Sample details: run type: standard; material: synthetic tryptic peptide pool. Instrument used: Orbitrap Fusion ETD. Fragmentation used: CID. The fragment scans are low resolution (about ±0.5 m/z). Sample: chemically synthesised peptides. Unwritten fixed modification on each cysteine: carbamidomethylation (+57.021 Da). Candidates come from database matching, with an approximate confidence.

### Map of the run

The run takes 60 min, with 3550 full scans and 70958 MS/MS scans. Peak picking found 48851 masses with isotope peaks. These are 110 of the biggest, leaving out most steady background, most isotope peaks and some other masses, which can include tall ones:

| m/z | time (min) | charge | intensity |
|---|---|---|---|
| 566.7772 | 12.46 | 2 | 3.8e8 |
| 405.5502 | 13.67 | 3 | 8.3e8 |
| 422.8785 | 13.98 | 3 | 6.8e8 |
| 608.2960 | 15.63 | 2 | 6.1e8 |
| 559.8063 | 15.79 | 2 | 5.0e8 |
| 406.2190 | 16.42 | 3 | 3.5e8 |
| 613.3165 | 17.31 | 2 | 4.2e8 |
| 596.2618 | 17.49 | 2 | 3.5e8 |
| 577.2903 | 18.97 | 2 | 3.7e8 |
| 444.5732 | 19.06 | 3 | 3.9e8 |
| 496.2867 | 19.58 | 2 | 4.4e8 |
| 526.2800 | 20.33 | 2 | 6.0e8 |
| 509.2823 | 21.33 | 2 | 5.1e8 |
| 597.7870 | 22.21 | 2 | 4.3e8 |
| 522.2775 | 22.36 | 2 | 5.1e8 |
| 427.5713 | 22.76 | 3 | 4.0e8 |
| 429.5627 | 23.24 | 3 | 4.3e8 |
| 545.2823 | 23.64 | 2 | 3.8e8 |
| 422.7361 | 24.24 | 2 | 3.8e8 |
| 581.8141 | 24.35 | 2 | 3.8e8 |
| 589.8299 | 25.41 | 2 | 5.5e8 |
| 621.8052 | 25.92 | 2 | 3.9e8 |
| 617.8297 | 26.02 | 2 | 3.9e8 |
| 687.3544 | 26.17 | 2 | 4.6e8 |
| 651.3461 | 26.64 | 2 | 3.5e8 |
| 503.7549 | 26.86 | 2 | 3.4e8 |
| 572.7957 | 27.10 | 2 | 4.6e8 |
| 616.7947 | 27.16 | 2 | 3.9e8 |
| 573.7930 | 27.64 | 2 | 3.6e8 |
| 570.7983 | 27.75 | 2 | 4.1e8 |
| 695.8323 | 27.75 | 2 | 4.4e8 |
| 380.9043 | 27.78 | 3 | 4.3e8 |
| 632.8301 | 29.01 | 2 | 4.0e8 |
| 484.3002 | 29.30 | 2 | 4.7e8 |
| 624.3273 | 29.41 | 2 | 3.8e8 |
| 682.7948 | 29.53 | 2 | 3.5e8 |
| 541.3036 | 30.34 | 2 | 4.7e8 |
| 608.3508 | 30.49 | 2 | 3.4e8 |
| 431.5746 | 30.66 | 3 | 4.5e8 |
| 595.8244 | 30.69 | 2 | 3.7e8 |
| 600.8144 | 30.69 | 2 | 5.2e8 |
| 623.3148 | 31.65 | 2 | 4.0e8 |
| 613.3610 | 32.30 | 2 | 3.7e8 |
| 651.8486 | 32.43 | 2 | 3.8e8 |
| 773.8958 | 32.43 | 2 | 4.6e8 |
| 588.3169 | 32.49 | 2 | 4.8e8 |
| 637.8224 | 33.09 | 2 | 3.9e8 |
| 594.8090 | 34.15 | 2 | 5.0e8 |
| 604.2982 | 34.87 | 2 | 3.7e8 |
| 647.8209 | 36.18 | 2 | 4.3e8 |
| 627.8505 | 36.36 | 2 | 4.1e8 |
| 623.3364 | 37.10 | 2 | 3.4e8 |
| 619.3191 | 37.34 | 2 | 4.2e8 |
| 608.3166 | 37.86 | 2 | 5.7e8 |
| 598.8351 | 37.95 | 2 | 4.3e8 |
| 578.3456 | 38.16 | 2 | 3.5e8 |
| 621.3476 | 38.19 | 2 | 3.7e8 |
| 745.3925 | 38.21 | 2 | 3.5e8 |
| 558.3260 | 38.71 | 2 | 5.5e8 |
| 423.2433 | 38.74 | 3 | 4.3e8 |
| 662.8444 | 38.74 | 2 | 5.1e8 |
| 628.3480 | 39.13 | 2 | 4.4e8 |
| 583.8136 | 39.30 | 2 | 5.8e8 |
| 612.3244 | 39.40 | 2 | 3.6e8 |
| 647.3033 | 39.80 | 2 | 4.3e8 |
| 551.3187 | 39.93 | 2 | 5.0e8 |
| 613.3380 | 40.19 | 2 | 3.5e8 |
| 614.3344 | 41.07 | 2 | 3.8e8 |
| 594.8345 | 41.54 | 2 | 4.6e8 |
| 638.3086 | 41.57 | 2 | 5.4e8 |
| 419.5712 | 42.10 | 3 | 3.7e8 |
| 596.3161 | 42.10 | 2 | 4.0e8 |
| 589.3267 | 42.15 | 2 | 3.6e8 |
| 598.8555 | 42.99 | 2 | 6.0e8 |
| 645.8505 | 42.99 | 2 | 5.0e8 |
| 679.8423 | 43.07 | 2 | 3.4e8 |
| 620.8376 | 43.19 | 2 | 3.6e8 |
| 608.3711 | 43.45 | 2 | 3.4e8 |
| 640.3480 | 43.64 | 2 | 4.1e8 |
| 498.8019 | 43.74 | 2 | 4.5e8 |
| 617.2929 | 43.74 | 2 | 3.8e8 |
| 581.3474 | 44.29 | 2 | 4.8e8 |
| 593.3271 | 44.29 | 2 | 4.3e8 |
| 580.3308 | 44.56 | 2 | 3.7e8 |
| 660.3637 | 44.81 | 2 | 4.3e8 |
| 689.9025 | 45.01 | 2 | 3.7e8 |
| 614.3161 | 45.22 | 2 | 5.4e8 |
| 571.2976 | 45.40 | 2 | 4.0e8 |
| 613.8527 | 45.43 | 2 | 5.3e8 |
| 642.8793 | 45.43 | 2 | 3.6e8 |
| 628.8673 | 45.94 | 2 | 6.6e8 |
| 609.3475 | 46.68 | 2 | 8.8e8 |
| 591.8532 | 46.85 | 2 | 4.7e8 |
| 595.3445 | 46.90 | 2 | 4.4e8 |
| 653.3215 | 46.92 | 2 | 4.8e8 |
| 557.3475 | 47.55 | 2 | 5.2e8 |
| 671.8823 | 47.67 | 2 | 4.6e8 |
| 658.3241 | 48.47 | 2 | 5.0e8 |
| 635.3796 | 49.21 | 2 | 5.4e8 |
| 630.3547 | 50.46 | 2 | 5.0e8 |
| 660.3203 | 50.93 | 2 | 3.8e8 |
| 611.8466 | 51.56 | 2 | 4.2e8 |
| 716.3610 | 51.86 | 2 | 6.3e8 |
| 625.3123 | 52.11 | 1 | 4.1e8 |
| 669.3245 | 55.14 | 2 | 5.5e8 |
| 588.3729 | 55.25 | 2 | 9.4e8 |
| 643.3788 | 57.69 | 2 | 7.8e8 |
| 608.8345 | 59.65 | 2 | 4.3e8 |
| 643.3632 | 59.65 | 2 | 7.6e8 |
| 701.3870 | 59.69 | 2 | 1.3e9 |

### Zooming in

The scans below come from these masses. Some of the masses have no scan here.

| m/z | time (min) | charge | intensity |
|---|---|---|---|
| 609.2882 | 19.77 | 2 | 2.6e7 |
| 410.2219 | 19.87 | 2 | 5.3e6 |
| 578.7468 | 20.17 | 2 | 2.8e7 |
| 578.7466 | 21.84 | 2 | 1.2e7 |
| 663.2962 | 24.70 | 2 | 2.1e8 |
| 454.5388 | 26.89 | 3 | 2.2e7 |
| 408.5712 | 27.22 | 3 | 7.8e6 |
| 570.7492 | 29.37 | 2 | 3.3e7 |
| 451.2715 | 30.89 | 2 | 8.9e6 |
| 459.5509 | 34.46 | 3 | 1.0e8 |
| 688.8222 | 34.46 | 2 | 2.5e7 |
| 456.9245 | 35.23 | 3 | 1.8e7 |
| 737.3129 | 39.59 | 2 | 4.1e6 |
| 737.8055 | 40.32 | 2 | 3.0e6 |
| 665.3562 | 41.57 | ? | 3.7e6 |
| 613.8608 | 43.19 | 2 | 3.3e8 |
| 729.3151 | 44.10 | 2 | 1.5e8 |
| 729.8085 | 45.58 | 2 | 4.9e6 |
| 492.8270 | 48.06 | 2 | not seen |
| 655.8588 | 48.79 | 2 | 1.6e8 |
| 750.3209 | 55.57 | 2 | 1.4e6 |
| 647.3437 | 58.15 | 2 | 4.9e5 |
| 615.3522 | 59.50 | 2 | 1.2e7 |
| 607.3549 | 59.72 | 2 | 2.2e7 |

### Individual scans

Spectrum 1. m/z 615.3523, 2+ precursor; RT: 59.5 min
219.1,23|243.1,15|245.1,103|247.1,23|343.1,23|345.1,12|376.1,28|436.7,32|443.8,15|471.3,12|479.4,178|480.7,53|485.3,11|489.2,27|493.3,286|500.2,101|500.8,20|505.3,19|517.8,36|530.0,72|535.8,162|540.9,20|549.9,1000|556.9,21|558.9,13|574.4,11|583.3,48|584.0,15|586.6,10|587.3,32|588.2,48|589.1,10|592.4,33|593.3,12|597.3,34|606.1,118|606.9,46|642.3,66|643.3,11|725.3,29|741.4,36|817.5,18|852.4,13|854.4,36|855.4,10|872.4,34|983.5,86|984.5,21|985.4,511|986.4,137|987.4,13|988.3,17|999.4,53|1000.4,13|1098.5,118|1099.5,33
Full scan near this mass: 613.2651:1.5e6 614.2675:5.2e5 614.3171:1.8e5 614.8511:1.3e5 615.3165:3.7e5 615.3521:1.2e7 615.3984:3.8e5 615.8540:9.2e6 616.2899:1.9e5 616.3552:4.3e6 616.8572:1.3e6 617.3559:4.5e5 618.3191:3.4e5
Interpretation: M(ox)VELVHFLLL, almost certain, 99%
Explained peaks:
219.1  a2
245.1  y2
247.1  b2
376.1  b3
489.2  b4
493.3  b8 2+
549.9  b9 2+
588.2  b5
589.1  b5 13C
606.1  p-H2O 2+
642.3  y5
643.3  y5 13C
725.3  b6
741.4  y6
872.4  b7
983.5  y8
984.5  y8 13C
985.4  b8
986.4  b8 13C
1098.5  b9
1099.5  b9 13C

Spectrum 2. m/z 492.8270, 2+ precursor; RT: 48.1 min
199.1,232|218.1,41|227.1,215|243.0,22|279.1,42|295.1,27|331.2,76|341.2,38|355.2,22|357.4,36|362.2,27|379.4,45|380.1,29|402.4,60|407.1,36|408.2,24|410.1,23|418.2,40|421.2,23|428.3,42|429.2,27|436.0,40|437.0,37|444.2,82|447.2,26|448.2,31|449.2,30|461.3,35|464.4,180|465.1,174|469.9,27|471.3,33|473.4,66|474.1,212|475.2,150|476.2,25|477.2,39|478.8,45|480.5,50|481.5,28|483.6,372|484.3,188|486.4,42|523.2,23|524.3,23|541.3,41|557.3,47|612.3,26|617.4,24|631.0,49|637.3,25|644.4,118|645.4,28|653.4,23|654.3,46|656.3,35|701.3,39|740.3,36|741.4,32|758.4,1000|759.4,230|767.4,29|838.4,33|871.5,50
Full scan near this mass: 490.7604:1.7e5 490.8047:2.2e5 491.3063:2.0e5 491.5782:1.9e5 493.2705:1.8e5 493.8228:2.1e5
Interpretation: LLNSLILAK, almost certain, 99%
Explained peaks:
199.1  a2
218.1  y2
227.1  b2
331.2  y3
341.2  b3
410.1  b4-H2O
428.3  b4
444.2  y4
483.6  p-H2O 2+
523.2  b5-H2O
541.3  b5
557.3  y5
637.3  b6-NH3
644.4  y6
645.4  y6 13C
654.3  b6
758.4  y7
759.4  y7 13C
767.4  b7
838.4  b8
871.5  y8

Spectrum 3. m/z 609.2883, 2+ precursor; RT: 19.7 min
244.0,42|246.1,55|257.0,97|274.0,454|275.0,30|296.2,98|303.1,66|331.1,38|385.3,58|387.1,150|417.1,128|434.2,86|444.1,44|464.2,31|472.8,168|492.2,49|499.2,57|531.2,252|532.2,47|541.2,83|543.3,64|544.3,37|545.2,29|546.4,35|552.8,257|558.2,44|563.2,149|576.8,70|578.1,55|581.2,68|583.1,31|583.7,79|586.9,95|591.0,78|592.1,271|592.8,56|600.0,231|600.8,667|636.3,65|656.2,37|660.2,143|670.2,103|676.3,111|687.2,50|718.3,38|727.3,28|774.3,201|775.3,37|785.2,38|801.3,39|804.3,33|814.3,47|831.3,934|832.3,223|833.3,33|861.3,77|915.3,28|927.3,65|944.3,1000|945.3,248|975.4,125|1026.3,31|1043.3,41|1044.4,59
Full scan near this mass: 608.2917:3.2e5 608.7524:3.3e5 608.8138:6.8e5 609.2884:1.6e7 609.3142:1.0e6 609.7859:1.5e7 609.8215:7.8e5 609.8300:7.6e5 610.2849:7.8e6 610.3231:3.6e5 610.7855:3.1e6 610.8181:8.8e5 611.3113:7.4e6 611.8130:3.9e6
Interpretation: LCIGNENNQR, almost certain, 99%
Explained peaks:
246.1  a2
274.0  b2
303.1  y2
387.1  b3
417.1  y3
444.1  b4
472.8  y8 2+
531.2  y4
532.2  y4 13C
541.2  b5-NH3
552.8  y9 2+
558.2  b5
600.0  p-H2O 2+
660.2  y5
670.2  b6-NH3
687.2  b6
774.3  y6
775.3  y6 13C
801.3  b7
814.3  y7-NH3
831.3  y7
832.3  y7 13C
915.3  b8
927.3  y8-NH3
944.3  y8
945.3  y8 13C
1026.3  b9-NH3
1043.3  b9

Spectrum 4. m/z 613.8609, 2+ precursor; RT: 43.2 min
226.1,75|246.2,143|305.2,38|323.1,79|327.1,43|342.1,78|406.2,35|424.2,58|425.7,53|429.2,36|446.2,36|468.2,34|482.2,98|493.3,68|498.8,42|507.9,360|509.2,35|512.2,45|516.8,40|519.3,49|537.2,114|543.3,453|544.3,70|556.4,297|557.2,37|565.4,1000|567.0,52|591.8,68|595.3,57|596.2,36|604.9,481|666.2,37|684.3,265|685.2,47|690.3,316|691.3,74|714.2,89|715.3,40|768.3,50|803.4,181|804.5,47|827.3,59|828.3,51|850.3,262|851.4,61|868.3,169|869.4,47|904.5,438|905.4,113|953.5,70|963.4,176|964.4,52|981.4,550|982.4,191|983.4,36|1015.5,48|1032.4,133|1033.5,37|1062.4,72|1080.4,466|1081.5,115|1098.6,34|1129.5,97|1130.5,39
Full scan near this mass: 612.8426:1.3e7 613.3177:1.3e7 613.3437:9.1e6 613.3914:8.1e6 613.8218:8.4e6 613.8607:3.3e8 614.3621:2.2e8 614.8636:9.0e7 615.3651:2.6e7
Interpretation: PPQTLFPSIVK, almost certain, 99%
Explained peaks:
246.2  y2
305.2  b3-H2O
323.1  b3
342.1  y3-NH3
406.2  b4-H2O
424.2  b4
429.2  y4-NH3
446.2  y4
507.9  y9-H2O 2+
509.2  a5
516.8  y9 2+
519.3  b5-H2O
537.2  b5
543.3  y5
544.3  y5 13C
556.4  y10-H2O 2+
565.4  y10 2+
604.9  p-H2O 2+
666.2  b6-H2O
684.3  b6
685.2  b6 13C
690.3  y6
691.3  y6 13C
803.4  y7
804.5  y7 13C
850.3  b8-H2O
868.3  b8
869.4  b8 13C
904.5  y8
905.4  y8 13C
953.5  a9
963.4  b9-H2O
981.4  b9
982.4  b9 13C
1015.5  y9-NH3
1032.4  y9
1033.5  y9 13C
1062.4  b10-H2O
1080.4  b10
1081.5  b10 13C
1129.5  y10
1130.5  y10 13C

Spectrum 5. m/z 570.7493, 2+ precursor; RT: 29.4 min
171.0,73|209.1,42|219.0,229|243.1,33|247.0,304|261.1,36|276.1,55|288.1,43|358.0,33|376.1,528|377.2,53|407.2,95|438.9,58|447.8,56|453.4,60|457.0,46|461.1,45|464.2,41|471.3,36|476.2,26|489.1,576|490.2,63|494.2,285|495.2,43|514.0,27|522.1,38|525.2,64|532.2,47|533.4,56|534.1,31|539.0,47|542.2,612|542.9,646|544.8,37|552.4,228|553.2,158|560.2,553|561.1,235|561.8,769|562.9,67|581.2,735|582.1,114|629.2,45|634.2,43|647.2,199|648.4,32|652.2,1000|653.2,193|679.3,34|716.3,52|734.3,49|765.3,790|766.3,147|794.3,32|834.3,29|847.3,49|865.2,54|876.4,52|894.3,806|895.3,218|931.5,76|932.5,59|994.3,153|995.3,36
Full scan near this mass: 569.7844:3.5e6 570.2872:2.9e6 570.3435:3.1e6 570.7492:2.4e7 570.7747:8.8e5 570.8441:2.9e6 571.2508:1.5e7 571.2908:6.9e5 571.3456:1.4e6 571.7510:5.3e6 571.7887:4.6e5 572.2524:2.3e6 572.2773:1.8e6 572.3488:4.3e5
Interpretation: MEDLASSMEK, about even, 40% / MELDASSMEK, less likely, 30% / none of these, less likely, 30%
Explained peaks (top candidate):
243.1  b2-H2O
261.1  b2
276.1  y2
358.0  b3-H2O
376.1  b3
377.2  b3 13C
407.2  y3
461.1  a4
476.2  y4-H2O
489.1  b4
490.2  b4 13C
494.2  y4
495.2  y4 13C
532.2  a5
542.2  b5-H2O
560.2  b5
561.1  b5 13C
561.8  p-H2O 2+
581.2  y5
582.1  y5 13C
629.2  b6-H2O
634.2  y6-H2O
647.2  b6
648.4  b6 13C
652.2  y6
653.2  y6 13C
716.3  b7-H2O
734.3  b7
765.3  y7
766.3  y7 13C
847.3  b8-H2O
994.3  b9
995.3  b9 13C

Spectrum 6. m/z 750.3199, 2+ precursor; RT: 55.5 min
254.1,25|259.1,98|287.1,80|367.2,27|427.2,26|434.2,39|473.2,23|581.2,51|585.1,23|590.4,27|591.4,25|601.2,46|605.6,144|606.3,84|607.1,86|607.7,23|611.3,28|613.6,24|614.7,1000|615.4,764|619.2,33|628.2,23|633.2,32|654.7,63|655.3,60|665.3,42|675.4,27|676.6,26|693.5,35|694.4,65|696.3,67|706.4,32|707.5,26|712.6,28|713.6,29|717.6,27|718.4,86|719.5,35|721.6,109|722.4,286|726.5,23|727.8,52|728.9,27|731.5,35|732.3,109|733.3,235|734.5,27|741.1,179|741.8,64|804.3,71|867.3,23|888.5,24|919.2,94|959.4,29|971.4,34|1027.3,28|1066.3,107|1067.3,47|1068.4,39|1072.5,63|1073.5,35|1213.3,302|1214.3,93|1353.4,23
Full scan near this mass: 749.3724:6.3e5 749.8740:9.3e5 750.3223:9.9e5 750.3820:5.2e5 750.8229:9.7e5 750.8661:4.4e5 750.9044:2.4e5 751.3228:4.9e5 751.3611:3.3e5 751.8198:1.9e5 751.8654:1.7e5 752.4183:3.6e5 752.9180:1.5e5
Interpretation: (+26)-FLFM(ox)DGNCYYK, highly likely, 85% / none of these, less likely, 15%
Explained peaks:
259.1  a2
287.1  b2
434.2  b3
473.2  y3
581.2  b4
607.1  y9 2+
615.4  y4-H2O
633.2  y4
696.3  b5
741.1  p-H2O 2+
804.3  y6
867.3  b7
919.2  y7
1027.3  b8
1066.3  y8
1067.3  y8 13C
1213.3  y9
1214.3  y9 13C
1353.4  b10

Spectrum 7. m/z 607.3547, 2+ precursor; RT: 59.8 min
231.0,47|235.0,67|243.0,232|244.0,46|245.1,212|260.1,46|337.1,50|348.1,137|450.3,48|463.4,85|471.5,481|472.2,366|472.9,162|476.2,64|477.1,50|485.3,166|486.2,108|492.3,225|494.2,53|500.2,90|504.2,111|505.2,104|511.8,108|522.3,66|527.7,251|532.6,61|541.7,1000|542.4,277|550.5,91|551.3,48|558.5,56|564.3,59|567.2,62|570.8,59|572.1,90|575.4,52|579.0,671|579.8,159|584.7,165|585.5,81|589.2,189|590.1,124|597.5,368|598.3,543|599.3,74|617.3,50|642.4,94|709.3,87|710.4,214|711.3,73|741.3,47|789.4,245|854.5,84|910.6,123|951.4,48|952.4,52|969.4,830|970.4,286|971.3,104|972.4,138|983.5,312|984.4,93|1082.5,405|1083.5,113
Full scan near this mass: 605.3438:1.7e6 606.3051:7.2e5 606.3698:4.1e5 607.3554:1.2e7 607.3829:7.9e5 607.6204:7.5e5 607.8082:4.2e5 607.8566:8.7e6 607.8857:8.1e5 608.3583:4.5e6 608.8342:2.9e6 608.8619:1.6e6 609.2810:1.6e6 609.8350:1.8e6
Against scan 1, this peptide measures about 16.00 Da lighter. Recurring here: that scan's y2, y5, y6 and y8. Moved by the same mass, divided by the ion's charge: that scan's b2 to 231.0, b5 to 572.1, b6 to 709.3, b8 to 969.4, b8 2+ to 485.3.
Interpretation: MVELVHFLLL, highly likely, 95%
Explained peaks:
231.0  b2
245.1  y2
485.3  b8 2+
492.3  y8 2+
505.2  y4
541.7  y9 2+ or b9 2+
572.1  b5
598.3  p-H2O 2+
642.4  y5
709.3  b6
741.3  y6
854.5  y7
951.4  b8-H2O
969.4  b8
970.4  b8 13C
983.5  y8
984.4  y8 13C
1082.5  y9 or b9

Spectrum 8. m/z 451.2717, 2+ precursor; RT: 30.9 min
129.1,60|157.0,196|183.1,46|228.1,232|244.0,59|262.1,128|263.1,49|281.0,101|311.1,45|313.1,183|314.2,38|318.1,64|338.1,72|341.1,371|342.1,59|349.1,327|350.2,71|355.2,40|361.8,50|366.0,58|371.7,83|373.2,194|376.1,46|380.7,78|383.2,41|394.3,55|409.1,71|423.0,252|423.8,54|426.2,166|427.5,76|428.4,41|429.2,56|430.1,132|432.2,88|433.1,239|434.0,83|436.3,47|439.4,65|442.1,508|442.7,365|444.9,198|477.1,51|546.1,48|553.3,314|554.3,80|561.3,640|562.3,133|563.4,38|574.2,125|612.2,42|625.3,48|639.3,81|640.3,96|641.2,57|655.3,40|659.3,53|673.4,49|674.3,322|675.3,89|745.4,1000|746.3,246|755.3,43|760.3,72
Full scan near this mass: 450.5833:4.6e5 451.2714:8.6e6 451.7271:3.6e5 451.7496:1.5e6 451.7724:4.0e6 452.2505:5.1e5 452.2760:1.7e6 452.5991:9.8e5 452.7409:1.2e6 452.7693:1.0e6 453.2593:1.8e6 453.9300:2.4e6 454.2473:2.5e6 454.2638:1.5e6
Interpretation: GVAILVSDK, almost certain, 99%
Explained peaks:
157.0  b2
228.1  b3
244.0  y2-H2O
262.1  y2
281.0  y5 2+
313.1  a4
341.1  b4
349.1  y3
350.2  y3 13C
373.2  y7 2+
423.0  y8 2+
426.2  a5
430.1  y4-H2O
436.3  b5-H2O
442.1  p-H2O 2+
553.3  b6
554.3  b6 13C
561.3  y5
562.3  y5 13C
640.3  b7
674.3  y6
675.3  y6 13C
745.4  y7
746.3  y7 13C
755.3  b8

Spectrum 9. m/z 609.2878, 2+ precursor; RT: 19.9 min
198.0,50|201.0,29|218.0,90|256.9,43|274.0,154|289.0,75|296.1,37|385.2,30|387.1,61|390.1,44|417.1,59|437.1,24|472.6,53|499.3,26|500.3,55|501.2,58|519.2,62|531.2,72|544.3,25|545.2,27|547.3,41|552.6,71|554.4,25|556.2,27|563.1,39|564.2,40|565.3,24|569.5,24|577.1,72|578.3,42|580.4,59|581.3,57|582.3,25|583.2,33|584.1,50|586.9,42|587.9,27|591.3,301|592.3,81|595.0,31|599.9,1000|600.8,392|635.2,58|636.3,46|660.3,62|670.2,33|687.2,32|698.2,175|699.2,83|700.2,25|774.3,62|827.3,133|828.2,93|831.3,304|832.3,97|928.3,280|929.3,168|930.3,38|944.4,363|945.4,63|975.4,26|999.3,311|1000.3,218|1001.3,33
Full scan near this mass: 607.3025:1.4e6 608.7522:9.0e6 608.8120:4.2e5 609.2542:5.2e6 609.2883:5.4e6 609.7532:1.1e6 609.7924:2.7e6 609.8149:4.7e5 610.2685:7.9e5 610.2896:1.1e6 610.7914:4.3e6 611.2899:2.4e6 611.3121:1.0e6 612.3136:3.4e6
The same precursor as scan 3 and at about the same time. Recurring here: scan 3's b3, b6, y3, y4, y5, y6, y7 and y8.
Interpretation: LCIGNENNQR, almost certain, 99%
Explained peaks:
274.0  b2
387.1  b3
417.1  y3
531.2  y4
599.9  p-H2O 2+
660.3  y5
670.2  b6-NH3
687.2  b6
774.3  y6
831.3  y7
832.3  y7 13C
944.4  y8
945.4  y8 13C

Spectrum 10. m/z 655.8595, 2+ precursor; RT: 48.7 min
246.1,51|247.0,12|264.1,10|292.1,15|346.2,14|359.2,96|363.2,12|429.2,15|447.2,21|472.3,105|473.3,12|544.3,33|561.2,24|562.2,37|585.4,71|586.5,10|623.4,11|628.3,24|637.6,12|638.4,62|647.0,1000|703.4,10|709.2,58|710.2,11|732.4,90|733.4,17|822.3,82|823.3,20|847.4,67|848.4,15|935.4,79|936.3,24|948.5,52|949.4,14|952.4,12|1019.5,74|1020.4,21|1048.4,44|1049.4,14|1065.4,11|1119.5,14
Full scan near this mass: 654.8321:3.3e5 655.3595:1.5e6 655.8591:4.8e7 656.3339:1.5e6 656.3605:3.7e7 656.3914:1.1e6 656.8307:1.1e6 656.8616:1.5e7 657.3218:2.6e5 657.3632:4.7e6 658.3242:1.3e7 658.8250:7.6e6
Interpretation: QYATDFLLLAR, almost certain, 99%
Explained peaks:
246.1  y2
264.1  a2
292.1  b2
346.2  b3-NH3
359.2  y3
363.2  b3
447.2  b4-NH3
472.3  y4
473.3  y4 13C
561.2  b5-H2O
562.2  b5-NH3
585.4  y5
586.5  y5 13C
647.0  p-H2O 2+
709.2  b6-NH3
710.2  b6-NH3 13C
732.4  y6
733.4  y6 13C
822.3  b7-NH3
823.3  b7-NH3 13C
847.4  y7
848.4  y7 13C
935.4  b8-NH3
936.3  b8-NH3 13C
948.5  y8
949.4  y8 13C
1019.5  y9
1020.4  y9 13C
1048.4  b9-NH3
1049.4  b9-NH3 13C

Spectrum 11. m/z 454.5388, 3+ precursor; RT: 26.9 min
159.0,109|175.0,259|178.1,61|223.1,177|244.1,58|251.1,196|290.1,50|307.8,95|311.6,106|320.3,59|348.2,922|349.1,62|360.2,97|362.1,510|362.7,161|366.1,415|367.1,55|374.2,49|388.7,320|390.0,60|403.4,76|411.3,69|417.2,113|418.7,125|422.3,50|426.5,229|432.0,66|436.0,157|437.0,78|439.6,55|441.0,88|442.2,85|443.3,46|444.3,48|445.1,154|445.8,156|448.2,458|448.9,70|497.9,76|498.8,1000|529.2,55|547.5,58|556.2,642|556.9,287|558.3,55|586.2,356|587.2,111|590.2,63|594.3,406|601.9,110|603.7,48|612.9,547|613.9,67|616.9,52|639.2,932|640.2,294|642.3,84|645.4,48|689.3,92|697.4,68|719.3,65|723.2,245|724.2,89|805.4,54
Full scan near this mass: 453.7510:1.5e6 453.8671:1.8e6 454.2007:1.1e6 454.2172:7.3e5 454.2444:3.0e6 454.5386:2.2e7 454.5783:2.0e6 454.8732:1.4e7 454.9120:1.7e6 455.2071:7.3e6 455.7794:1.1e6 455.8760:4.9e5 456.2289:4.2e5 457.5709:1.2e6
Interpretation: HIDYGHWYDR, more likely than not, 65% / HLDYGHWYDR, less likely, 35%
Explained peaks (top candidate):
159.0  imm. W
175.0  y1
223.1  a2
251.1  b2
290.1  y2
362.1  b6 2+
366.1  b3
367.1  b3 13C
388.7  y5 2+
417.2  y6 2+
498.8  y7 2+
529.2  b4
556.2  y8 2+
586.2  b5
587.2  b5 13C
594.3  b9 2+
612.9  y9 2+
639.2  y4
640.2  y4 13C
723.2  b6
724.2  b6 13C

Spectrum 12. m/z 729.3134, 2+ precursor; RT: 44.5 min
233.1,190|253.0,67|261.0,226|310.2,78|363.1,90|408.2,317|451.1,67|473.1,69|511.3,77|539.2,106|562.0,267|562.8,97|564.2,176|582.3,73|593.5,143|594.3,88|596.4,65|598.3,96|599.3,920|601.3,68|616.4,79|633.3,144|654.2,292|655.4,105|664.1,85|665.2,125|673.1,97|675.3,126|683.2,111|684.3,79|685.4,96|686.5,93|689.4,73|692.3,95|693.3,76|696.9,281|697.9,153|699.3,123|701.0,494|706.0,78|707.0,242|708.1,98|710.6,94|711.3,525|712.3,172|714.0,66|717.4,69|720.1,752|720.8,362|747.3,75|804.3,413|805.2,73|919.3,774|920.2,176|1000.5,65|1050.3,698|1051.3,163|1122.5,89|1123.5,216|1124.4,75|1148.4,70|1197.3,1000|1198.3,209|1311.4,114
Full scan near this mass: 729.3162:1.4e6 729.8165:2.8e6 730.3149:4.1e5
Relative to scan 6, this peptide measures about 42.01 Da lighter. Shared peaks include that scan's y3, y4, y6 and y7. Moved by the same mass: scan 6's b4 to 539.2, b5 to 654.2, b10 to 1311.4.
Interpretation: FLFMDGNCYYK, almost certain, 99%
Explained peaks:
233.1  a2
261.0  b2
310.2  y2
408.2  b3
451.1  y7-H2O 2+
473.1  y3
511.3  a4
539.2  b4
599.3  y9 2+
633.3  y4
654.2  b5
655.4  b5 13C
711.3  b6
712.3  b6 13C
720.1  p-H2O 2+
747.3  y5
804.3  y6
805.2  y6 13C
919.3  y7
920.2  y7 13C
1050.3  y8
1051.3  y8 13C
1148.4  b9
1197.3  y9
1198.3  y9 13C
1311.4  b10

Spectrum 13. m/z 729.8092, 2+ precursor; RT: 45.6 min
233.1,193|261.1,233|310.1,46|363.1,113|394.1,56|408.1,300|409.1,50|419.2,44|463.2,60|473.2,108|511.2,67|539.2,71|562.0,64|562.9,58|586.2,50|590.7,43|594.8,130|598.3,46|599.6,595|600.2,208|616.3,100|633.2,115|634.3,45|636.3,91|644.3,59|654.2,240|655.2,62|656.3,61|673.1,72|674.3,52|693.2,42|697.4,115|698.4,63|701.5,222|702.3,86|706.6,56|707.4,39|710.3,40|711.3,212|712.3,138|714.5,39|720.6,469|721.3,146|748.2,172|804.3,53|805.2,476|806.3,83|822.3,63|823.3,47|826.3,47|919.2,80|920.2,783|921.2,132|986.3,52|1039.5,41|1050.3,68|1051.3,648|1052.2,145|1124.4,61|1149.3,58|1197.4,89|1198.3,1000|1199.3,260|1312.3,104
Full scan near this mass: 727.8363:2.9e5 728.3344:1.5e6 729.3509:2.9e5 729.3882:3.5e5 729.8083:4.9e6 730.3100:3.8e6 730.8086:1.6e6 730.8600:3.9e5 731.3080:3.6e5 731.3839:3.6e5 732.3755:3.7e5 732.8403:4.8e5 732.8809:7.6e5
Compared with scan 12, the neutral mass is about 0.99 Da heavier. Shared peaks include that scan's b3, b4, b5, b6, y2, y3, y4 and y9 2+.
Interpretation: FLFMDGN(deam)CYYK, almost certain, 99%
Explained peaks:
233.1  a2
261.1  b2
310.1  y2
408.1  b3
409.1  b3 13C
473.2  y3
511.2  a4
539.2  b4
590.7  y9-H2O 2+
599.6  y9 2+
633.2  y4
634.3  y4 13C
636.3  b5-H2O
654.2  b5
655.2  b5 13C
693.2  b6-H2O
711.3  b6
720.6  p-H2O 2+
748.2  y5
805.2  y6
806.3  y6 13C
826.3  b7
920.2  y7
921.2  y7 13C
986.3  b8
1051.3  y8
1052.2  y8 13C
1149.3  b9
1198.3  y9
1199.3  y9 13C
1312.3  b10

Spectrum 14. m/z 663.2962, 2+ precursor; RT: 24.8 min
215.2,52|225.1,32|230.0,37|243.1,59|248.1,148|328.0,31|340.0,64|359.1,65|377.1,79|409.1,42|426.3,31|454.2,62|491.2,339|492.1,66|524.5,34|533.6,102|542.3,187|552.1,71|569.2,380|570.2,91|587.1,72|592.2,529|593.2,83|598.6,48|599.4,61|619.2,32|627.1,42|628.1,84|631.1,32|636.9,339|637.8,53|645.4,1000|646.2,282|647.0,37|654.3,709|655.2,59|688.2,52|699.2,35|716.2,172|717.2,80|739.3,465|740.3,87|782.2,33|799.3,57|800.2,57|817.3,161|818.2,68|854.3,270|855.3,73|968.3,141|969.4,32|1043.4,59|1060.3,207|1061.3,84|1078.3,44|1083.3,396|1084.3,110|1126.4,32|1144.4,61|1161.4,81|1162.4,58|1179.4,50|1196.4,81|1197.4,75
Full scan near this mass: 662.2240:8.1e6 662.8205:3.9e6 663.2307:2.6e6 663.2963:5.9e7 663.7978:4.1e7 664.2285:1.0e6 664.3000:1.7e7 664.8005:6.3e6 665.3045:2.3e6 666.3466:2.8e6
Interpretation: EIDNDFTNETK, almost certain, 99%
Explained peaks:
215.2  a2
225.1  b2-H2O
230.0  y2-H2O
243.1  b2
248.1  y2
340.0  b3-H2O
359.1  y3-H2O
377.1  y3
454.2  b4-H2O
491.2  y4
492.1  y4 13C
542.3  y9 2+
569.2  b5-H2O
587.1  b5
592.2  y5
593.2  y5 13C
654.3  p-H2O 2+
716.2  b6-H2O
739.3  y6
740.3  y6 13C
817.3  b7-H2O
854.3  y7
855.3  y7 13C
968.3  y8
969.4  y8 13C
1060.3  b9-H2O
1078.3  b9
1083.3  y9
1084.3  y9 13C
1161.4  b10-H2O
1196.4  y10
1197.4  y10 13C

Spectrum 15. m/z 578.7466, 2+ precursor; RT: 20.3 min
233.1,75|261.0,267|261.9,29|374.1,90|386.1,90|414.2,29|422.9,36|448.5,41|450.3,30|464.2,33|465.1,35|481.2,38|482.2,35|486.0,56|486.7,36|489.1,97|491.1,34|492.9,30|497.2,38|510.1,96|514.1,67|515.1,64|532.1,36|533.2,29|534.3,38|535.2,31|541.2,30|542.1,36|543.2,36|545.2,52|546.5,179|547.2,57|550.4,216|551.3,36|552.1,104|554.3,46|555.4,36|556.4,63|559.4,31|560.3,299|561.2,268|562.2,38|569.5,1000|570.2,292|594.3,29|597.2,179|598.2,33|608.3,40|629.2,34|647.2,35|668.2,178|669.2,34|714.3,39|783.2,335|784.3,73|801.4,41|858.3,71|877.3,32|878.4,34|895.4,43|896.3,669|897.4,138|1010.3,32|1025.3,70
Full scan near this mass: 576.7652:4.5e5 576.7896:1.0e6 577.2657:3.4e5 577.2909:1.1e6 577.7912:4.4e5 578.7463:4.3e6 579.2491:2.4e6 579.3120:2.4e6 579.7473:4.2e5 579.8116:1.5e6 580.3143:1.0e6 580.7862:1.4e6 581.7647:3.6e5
Interpretation: MELDASSM(ox)EK, almost certain, 99%
Explained peaks:
233.1  a2
261.0  b2
374.1  b3
489.1  b4
510.1  y4
542.1  b5-H2O
560.3  b5
569.5  p-H2O 2+
597.2  y5
598.2  y5 13C
629.2  b6-H2O
647.2  b6
668.2  y6
669.2  y6 13C
783.2  y7
784.3  y7 13C
878.4  y8-H2O
896.3  y8
897.4  y8 13C
1010.3  b9
1025.3  y9

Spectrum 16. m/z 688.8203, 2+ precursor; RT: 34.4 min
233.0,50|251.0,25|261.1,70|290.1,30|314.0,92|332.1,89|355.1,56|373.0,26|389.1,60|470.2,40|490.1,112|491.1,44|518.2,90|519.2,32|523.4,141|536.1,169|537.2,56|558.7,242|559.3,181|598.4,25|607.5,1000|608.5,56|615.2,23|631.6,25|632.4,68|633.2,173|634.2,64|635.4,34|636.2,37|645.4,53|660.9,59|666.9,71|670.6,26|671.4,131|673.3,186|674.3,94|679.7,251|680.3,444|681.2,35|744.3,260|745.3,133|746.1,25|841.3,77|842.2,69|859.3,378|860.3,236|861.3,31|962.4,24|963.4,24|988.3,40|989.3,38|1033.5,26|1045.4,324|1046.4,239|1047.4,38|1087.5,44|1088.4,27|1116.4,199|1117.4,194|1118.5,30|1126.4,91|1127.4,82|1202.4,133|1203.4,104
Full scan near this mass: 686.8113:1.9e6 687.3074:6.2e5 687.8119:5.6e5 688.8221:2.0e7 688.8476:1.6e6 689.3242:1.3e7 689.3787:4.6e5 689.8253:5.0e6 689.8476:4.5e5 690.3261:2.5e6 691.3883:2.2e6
Interpretation: YPAWDAHFVDR, almost certain, 99%
Explained peaks:
233.0  a2
261.1  b2
290.1  y2
314.0  b3-H2O
332.1  b3
389.1  y3
490.1  a4
518.2  b4
523.4  y8 2+
536.1  y4
537.2  y4 13C
558.7  y9 2+
607.5  y10 2+
615.2  b5-H2O
633.2  b5
634.2  b5 13C
673.3  y5
674.3  y5 13C
679.7  p-H2O 2+
744.3  y6
745.3  y6 13C
859.3  y7
860.3  y7 13C
988.3  b8
1045.4  y8
1046.4  y8 13C
1087.5  b9
1088.4  b9 13C
1116.4  y9
1202.4  b10
1203.4  b10 13C

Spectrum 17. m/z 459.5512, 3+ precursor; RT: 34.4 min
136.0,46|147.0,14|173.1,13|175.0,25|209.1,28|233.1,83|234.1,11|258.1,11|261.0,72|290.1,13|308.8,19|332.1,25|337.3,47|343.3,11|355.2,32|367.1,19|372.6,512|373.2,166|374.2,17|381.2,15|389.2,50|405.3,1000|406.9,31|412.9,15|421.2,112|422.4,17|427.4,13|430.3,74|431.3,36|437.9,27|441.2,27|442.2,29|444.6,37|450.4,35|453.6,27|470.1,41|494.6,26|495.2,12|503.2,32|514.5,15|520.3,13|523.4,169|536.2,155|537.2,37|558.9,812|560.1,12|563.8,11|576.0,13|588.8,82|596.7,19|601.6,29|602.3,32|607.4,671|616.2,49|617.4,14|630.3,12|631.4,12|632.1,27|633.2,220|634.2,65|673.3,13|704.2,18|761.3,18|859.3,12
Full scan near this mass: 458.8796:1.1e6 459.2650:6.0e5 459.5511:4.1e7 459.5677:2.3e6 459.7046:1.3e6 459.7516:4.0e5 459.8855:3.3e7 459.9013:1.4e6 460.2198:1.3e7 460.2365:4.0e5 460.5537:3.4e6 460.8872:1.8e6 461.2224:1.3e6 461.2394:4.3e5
Same neutral mass as scan 16, at another charge and at about the same time. Shared peaks include scan 16's b2, b3, b5, y3, y4, y8 2+, y9 2+ and y10 2+.
Interpretation: YPAWDAHFVDR, almost certain, 99%
Explained peaks:
175.0  y1
233.1  a2
261.0  b2
332.1  b3
337.3  y5 2+
372.6  y6 2+
389.2  y3
405.3  y10 3+
421.2  b7 2+ or y7-H2O 2+
430.3  y7 2+
494.6  b8 2+
523.4  y8 2+
536.2  y4
537.2  y4 13C
558.9  y9 2+
607.4  y10 2+
633.2  b5
634.2  b5 13C

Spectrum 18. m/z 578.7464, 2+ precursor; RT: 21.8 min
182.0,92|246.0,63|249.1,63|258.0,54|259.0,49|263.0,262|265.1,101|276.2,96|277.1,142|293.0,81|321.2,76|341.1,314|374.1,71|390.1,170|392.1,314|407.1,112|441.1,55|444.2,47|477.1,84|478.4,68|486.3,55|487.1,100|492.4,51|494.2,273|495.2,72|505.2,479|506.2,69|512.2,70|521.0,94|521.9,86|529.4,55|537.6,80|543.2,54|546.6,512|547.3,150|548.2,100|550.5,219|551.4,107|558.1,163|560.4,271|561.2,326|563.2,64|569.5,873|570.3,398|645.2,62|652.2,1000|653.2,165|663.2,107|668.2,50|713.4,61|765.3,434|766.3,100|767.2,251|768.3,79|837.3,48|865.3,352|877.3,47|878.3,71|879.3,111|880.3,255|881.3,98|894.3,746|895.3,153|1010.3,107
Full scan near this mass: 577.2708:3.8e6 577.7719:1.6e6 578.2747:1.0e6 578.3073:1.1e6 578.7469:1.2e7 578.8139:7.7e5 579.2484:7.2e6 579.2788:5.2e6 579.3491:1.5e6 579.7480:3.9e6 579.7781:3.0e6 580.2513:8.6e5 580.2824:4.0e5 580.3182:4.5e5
Interpretation: M(ox)ELDASSMEK, almost certain, 99%
Explained peaks:
249.1  a2
258.0  y2-H2O
276.2  y2
277.1  b2
390.1  b3
407.1  y3
477.1  a4 or y4-NH3
487.1  b4-H2O
494.2  y4
495.2  y4 13C
505.2  b4
506.2  b4 13C
558.1  b5-H2O
563.2  y5-H2O
569.5  p-H2O 2+
645.2  b6-H2O
652.2  y6
653.2  y6 13C
663.2  b6
767.2  y7
768.3  y7 13C
880.3  y8
1010.3  b9

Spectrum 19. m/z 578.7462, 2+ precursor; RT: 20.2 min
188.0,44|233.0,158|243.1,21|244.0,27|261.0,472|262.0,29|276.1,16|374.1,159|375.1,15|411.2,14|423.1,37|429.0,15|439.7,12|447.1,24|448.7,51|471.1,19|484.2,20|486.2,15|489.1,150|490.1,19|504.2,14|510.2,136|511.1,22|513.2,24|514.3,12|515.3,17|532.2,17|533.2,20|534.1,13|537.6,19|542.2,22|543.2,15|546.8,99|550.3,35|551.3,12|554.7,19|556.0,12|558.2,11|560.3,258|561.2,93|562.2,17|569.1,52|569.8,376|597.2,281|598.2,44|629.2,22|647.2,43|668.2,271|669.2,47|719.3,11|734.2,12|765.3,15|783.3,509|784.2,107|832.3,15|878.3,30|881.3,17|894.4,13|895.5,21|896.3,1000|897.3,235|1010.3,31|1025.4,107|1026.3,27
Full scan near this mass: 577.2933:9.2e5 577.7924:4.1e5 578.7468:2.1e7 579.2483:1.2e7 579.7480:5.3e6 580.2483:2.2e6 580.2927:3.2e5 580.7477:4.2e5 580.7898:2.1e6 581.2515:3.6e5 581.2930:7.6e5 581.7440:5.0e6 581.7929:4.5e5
The same precursor as scan 15 and at about the same time. The peaks in common include scan 15's b6, b9, y4, y5, y6, y7, y8 and y9.
Interpretation: MELDASSM(ox)EK, almost certain, 99%
Explained peaks:
233.0  a2
243.1  b2-H2O
244.0  b2-NH3
261.0  b2
276.1  y2
374.1  b3
375.1  b3 13C
423.1  y3
448.7  y8 2+
489.1  b4
490.1  b4 13C
510.2  y4
511.1  y4 13C
513.2  y9 2+
542.2  b5-H2O
560.3  b5
561.2  b5 13C
569.8  p-H2O 2+
597.2  y5
598.2  y5 13C
629.2  b6-H2O
647.2  b6
668.2  y6
669.2  y6 13C
783.3  y7
784.2  y7 13C
878.3  y8-H2O
896.3  y8
897.3  y8 13C
1010.3  b9
1025.4  y9
1026.3  y9 13C

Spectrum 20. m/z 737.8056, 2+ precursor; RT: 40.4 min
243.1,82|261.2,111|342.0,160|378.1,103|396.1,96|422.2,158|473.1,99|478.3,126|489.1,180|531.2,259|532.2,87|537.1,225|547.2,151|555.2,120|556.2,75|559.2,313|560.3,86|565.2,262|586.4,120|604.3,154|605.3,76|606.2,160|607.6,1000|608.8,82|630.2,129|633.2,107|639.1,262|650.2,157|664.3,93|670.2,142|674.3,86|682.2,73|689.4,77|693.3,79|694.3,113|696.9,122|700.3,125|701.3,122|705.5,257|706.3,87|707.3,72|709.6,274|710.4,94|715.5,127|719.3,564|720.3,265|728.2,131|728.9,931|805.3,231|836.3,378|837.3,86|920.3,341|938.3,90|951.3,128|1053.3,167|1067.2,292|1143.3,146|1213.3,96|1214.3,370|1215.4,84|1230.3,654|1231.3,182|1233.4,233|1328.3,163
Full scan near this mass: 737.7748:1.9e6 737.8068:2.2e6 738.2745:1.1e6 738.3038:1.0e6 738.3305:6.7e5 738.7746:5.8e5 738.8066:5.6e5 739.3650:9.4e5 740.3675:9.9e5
Compared with scan 13, the neutral mass is about 15.99 Da heavier. Recurring here: that scan's b2, y3, y4, y6 and y7. Shifted by that mass: that scan's b4 to 555.2, b5 to 670.2, b10 to 1328.3, y8 to 1067.2, y9 to 1214.3.
Interpretation: FLFM(ox)DGN(deam)CYYK, highly likely, 95%
Explained peaks:
243.1  b2-H2O
261.2  b2
473.1  y3
537.1  b4-H2O
555.2  b4
607.6  y9 2+
633.2  y4
664.3  y10 2+
670.2  b5
728.9  p-H2O 2+
805.3  y6
920.3  y7
1067.2  y8
1214.3  y9
1215.4  y9 13C
1328.3  b10

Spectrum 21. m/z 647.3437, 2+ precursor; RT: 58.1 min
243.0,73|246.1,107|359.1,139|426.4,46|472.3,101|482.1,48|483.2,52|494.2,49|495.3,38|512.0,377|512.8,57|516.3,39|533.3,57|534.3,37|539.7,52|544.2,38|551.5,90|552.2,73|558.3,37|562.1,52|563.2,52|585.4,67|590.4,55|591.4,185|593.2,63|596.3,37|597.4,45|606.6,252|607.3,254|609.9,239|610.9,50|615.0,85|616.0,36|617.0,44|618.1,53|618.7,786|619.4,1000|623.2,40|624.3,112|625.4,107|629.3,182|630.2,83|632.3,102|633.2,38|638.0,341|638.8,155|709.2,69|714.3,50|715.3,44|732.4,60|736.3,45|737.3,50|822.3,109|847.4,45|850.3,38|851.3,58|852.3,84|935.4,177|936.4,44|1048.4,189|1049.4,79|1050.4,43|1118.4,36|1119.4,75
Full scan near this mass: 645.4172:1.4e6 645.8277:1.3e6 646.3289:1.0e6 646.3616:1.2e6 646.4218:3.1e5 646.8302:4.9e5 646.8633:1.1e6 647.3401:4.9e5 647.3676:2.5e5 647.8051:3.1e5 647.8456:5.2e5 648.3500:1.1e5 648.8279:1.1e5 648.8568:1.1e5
Compared with scan 10, the neutral mass is about 17.03 Da lighter. The peaks in common include that scan's y2, y3, y4, y5, y6 and y7.
Interpretation: (pyro)-QYATDFLLLAR, almost certain, 99%
Explained peaks:
246.1  y2
359.1  y3
472.3  y4
544.2  b5-H2O
562.1  b5
585.4  y5
638.0  p-H2O 2+
709.2  b6
732.4  y6
822.3  b7
847.4  y7
935.4  b8
936.4  b8 13C
1048.4  b9
1049.4  b9 13C
1119.4  b10

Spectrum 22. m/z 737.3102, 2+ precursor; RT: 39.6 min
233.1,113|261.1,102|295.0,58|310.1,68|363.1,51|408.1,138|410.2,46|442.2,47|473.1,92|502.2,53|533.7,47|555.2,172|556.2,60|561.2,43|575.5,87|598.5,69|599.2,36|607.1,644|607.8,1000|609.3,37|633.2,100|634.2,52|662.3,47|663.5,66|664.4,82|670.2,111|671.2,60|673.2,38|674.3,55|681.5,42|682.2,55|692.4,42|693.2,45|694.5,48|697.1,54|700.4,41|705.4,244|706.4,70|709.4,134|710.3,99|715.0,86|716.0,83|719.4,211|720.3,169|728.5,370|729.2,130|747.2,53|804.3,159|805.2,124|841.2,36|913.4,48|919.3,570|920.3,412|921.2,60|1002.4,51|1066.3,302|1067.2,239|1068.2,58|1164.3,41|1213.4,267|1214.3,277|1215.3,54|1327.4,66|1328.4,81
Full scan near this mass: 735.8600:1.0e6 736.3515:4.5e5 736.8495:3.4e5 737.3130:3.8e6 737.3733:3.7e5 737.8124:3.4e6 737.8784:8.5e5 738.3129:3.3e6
Relative to scan 20, this peptide measures about 0.99 Da lighter. The peaks in common include that scan's b2, b4, b5, y3 and y4.
Interpretation: FLFM(ox)DGNCYYK, almost certain, 99%
Explained peaks:
233.1  a2
261.1  b2
310.1  y2
408.1  b3
473.1  y3
533.7  y8 2+
555.2  b4
556.2  b4 13C
607.1  y9 2+
633.2  y4
634.2  y4 13C
670.2  b5
671.2  b5 13C
728.5  p-H2O 2+
747.2  y5
804.3  y6
841.2  b7
919.3  y7
920.3  y7 13C
1066.3  y8
1067.2  y8 13C
1164.3  b9
1213.4  y9
1327.4  b10

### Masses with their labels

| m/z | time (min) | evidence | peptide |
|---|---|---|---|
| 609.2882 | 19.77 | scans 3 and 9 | LCIGNENNQR |
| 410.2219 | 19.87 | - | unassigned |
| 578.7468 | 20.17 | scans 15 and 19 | MELDASSM(ox)EK |
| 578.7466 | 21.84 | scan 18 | M(ox)ELDASSMEK |
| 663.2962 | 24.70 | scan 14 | EIDNDFTNETK |
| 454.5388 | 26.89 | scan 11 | HIDYGHWYDR (I or L uncertain) |
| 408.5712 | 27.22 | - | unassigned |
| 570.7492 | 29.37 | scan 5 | MEDLASSMEK (only a guess) |
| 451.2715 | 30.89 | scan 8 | GVAILVSDK |
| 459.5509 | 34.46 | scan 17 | YPAWDAHFVDR |
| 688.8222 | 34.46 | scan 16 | YPAWDAHFVDR |
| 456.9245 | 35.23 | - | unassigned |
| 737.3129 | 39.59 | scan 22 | FLFM(ox)DGNCYYK |
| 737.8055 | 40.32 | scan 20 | FLFM(ox)DGN(deam)CYYK |
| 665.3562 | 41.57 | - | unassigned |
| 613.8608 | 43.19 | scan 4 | PPQTLFPSIVK |
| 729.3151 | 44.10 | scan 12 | FLFMDGNCYYK |
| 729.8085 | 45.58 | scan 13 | FLFMDGN(deam)CYYK |
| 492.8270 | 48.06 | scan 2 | LLNSLILAK |
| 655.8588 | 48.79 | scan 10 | QYATDFLLLAR |
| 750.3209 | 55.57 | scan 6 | (+26)-FLFM(ox)DGNCYYK |
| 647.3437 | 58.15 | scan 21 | (pyro)-QYATDFLLLAR |
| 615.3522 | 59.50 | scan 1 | M(ox)VELVHFLLL |
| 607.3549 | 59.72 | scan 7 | MVELVHFLLL |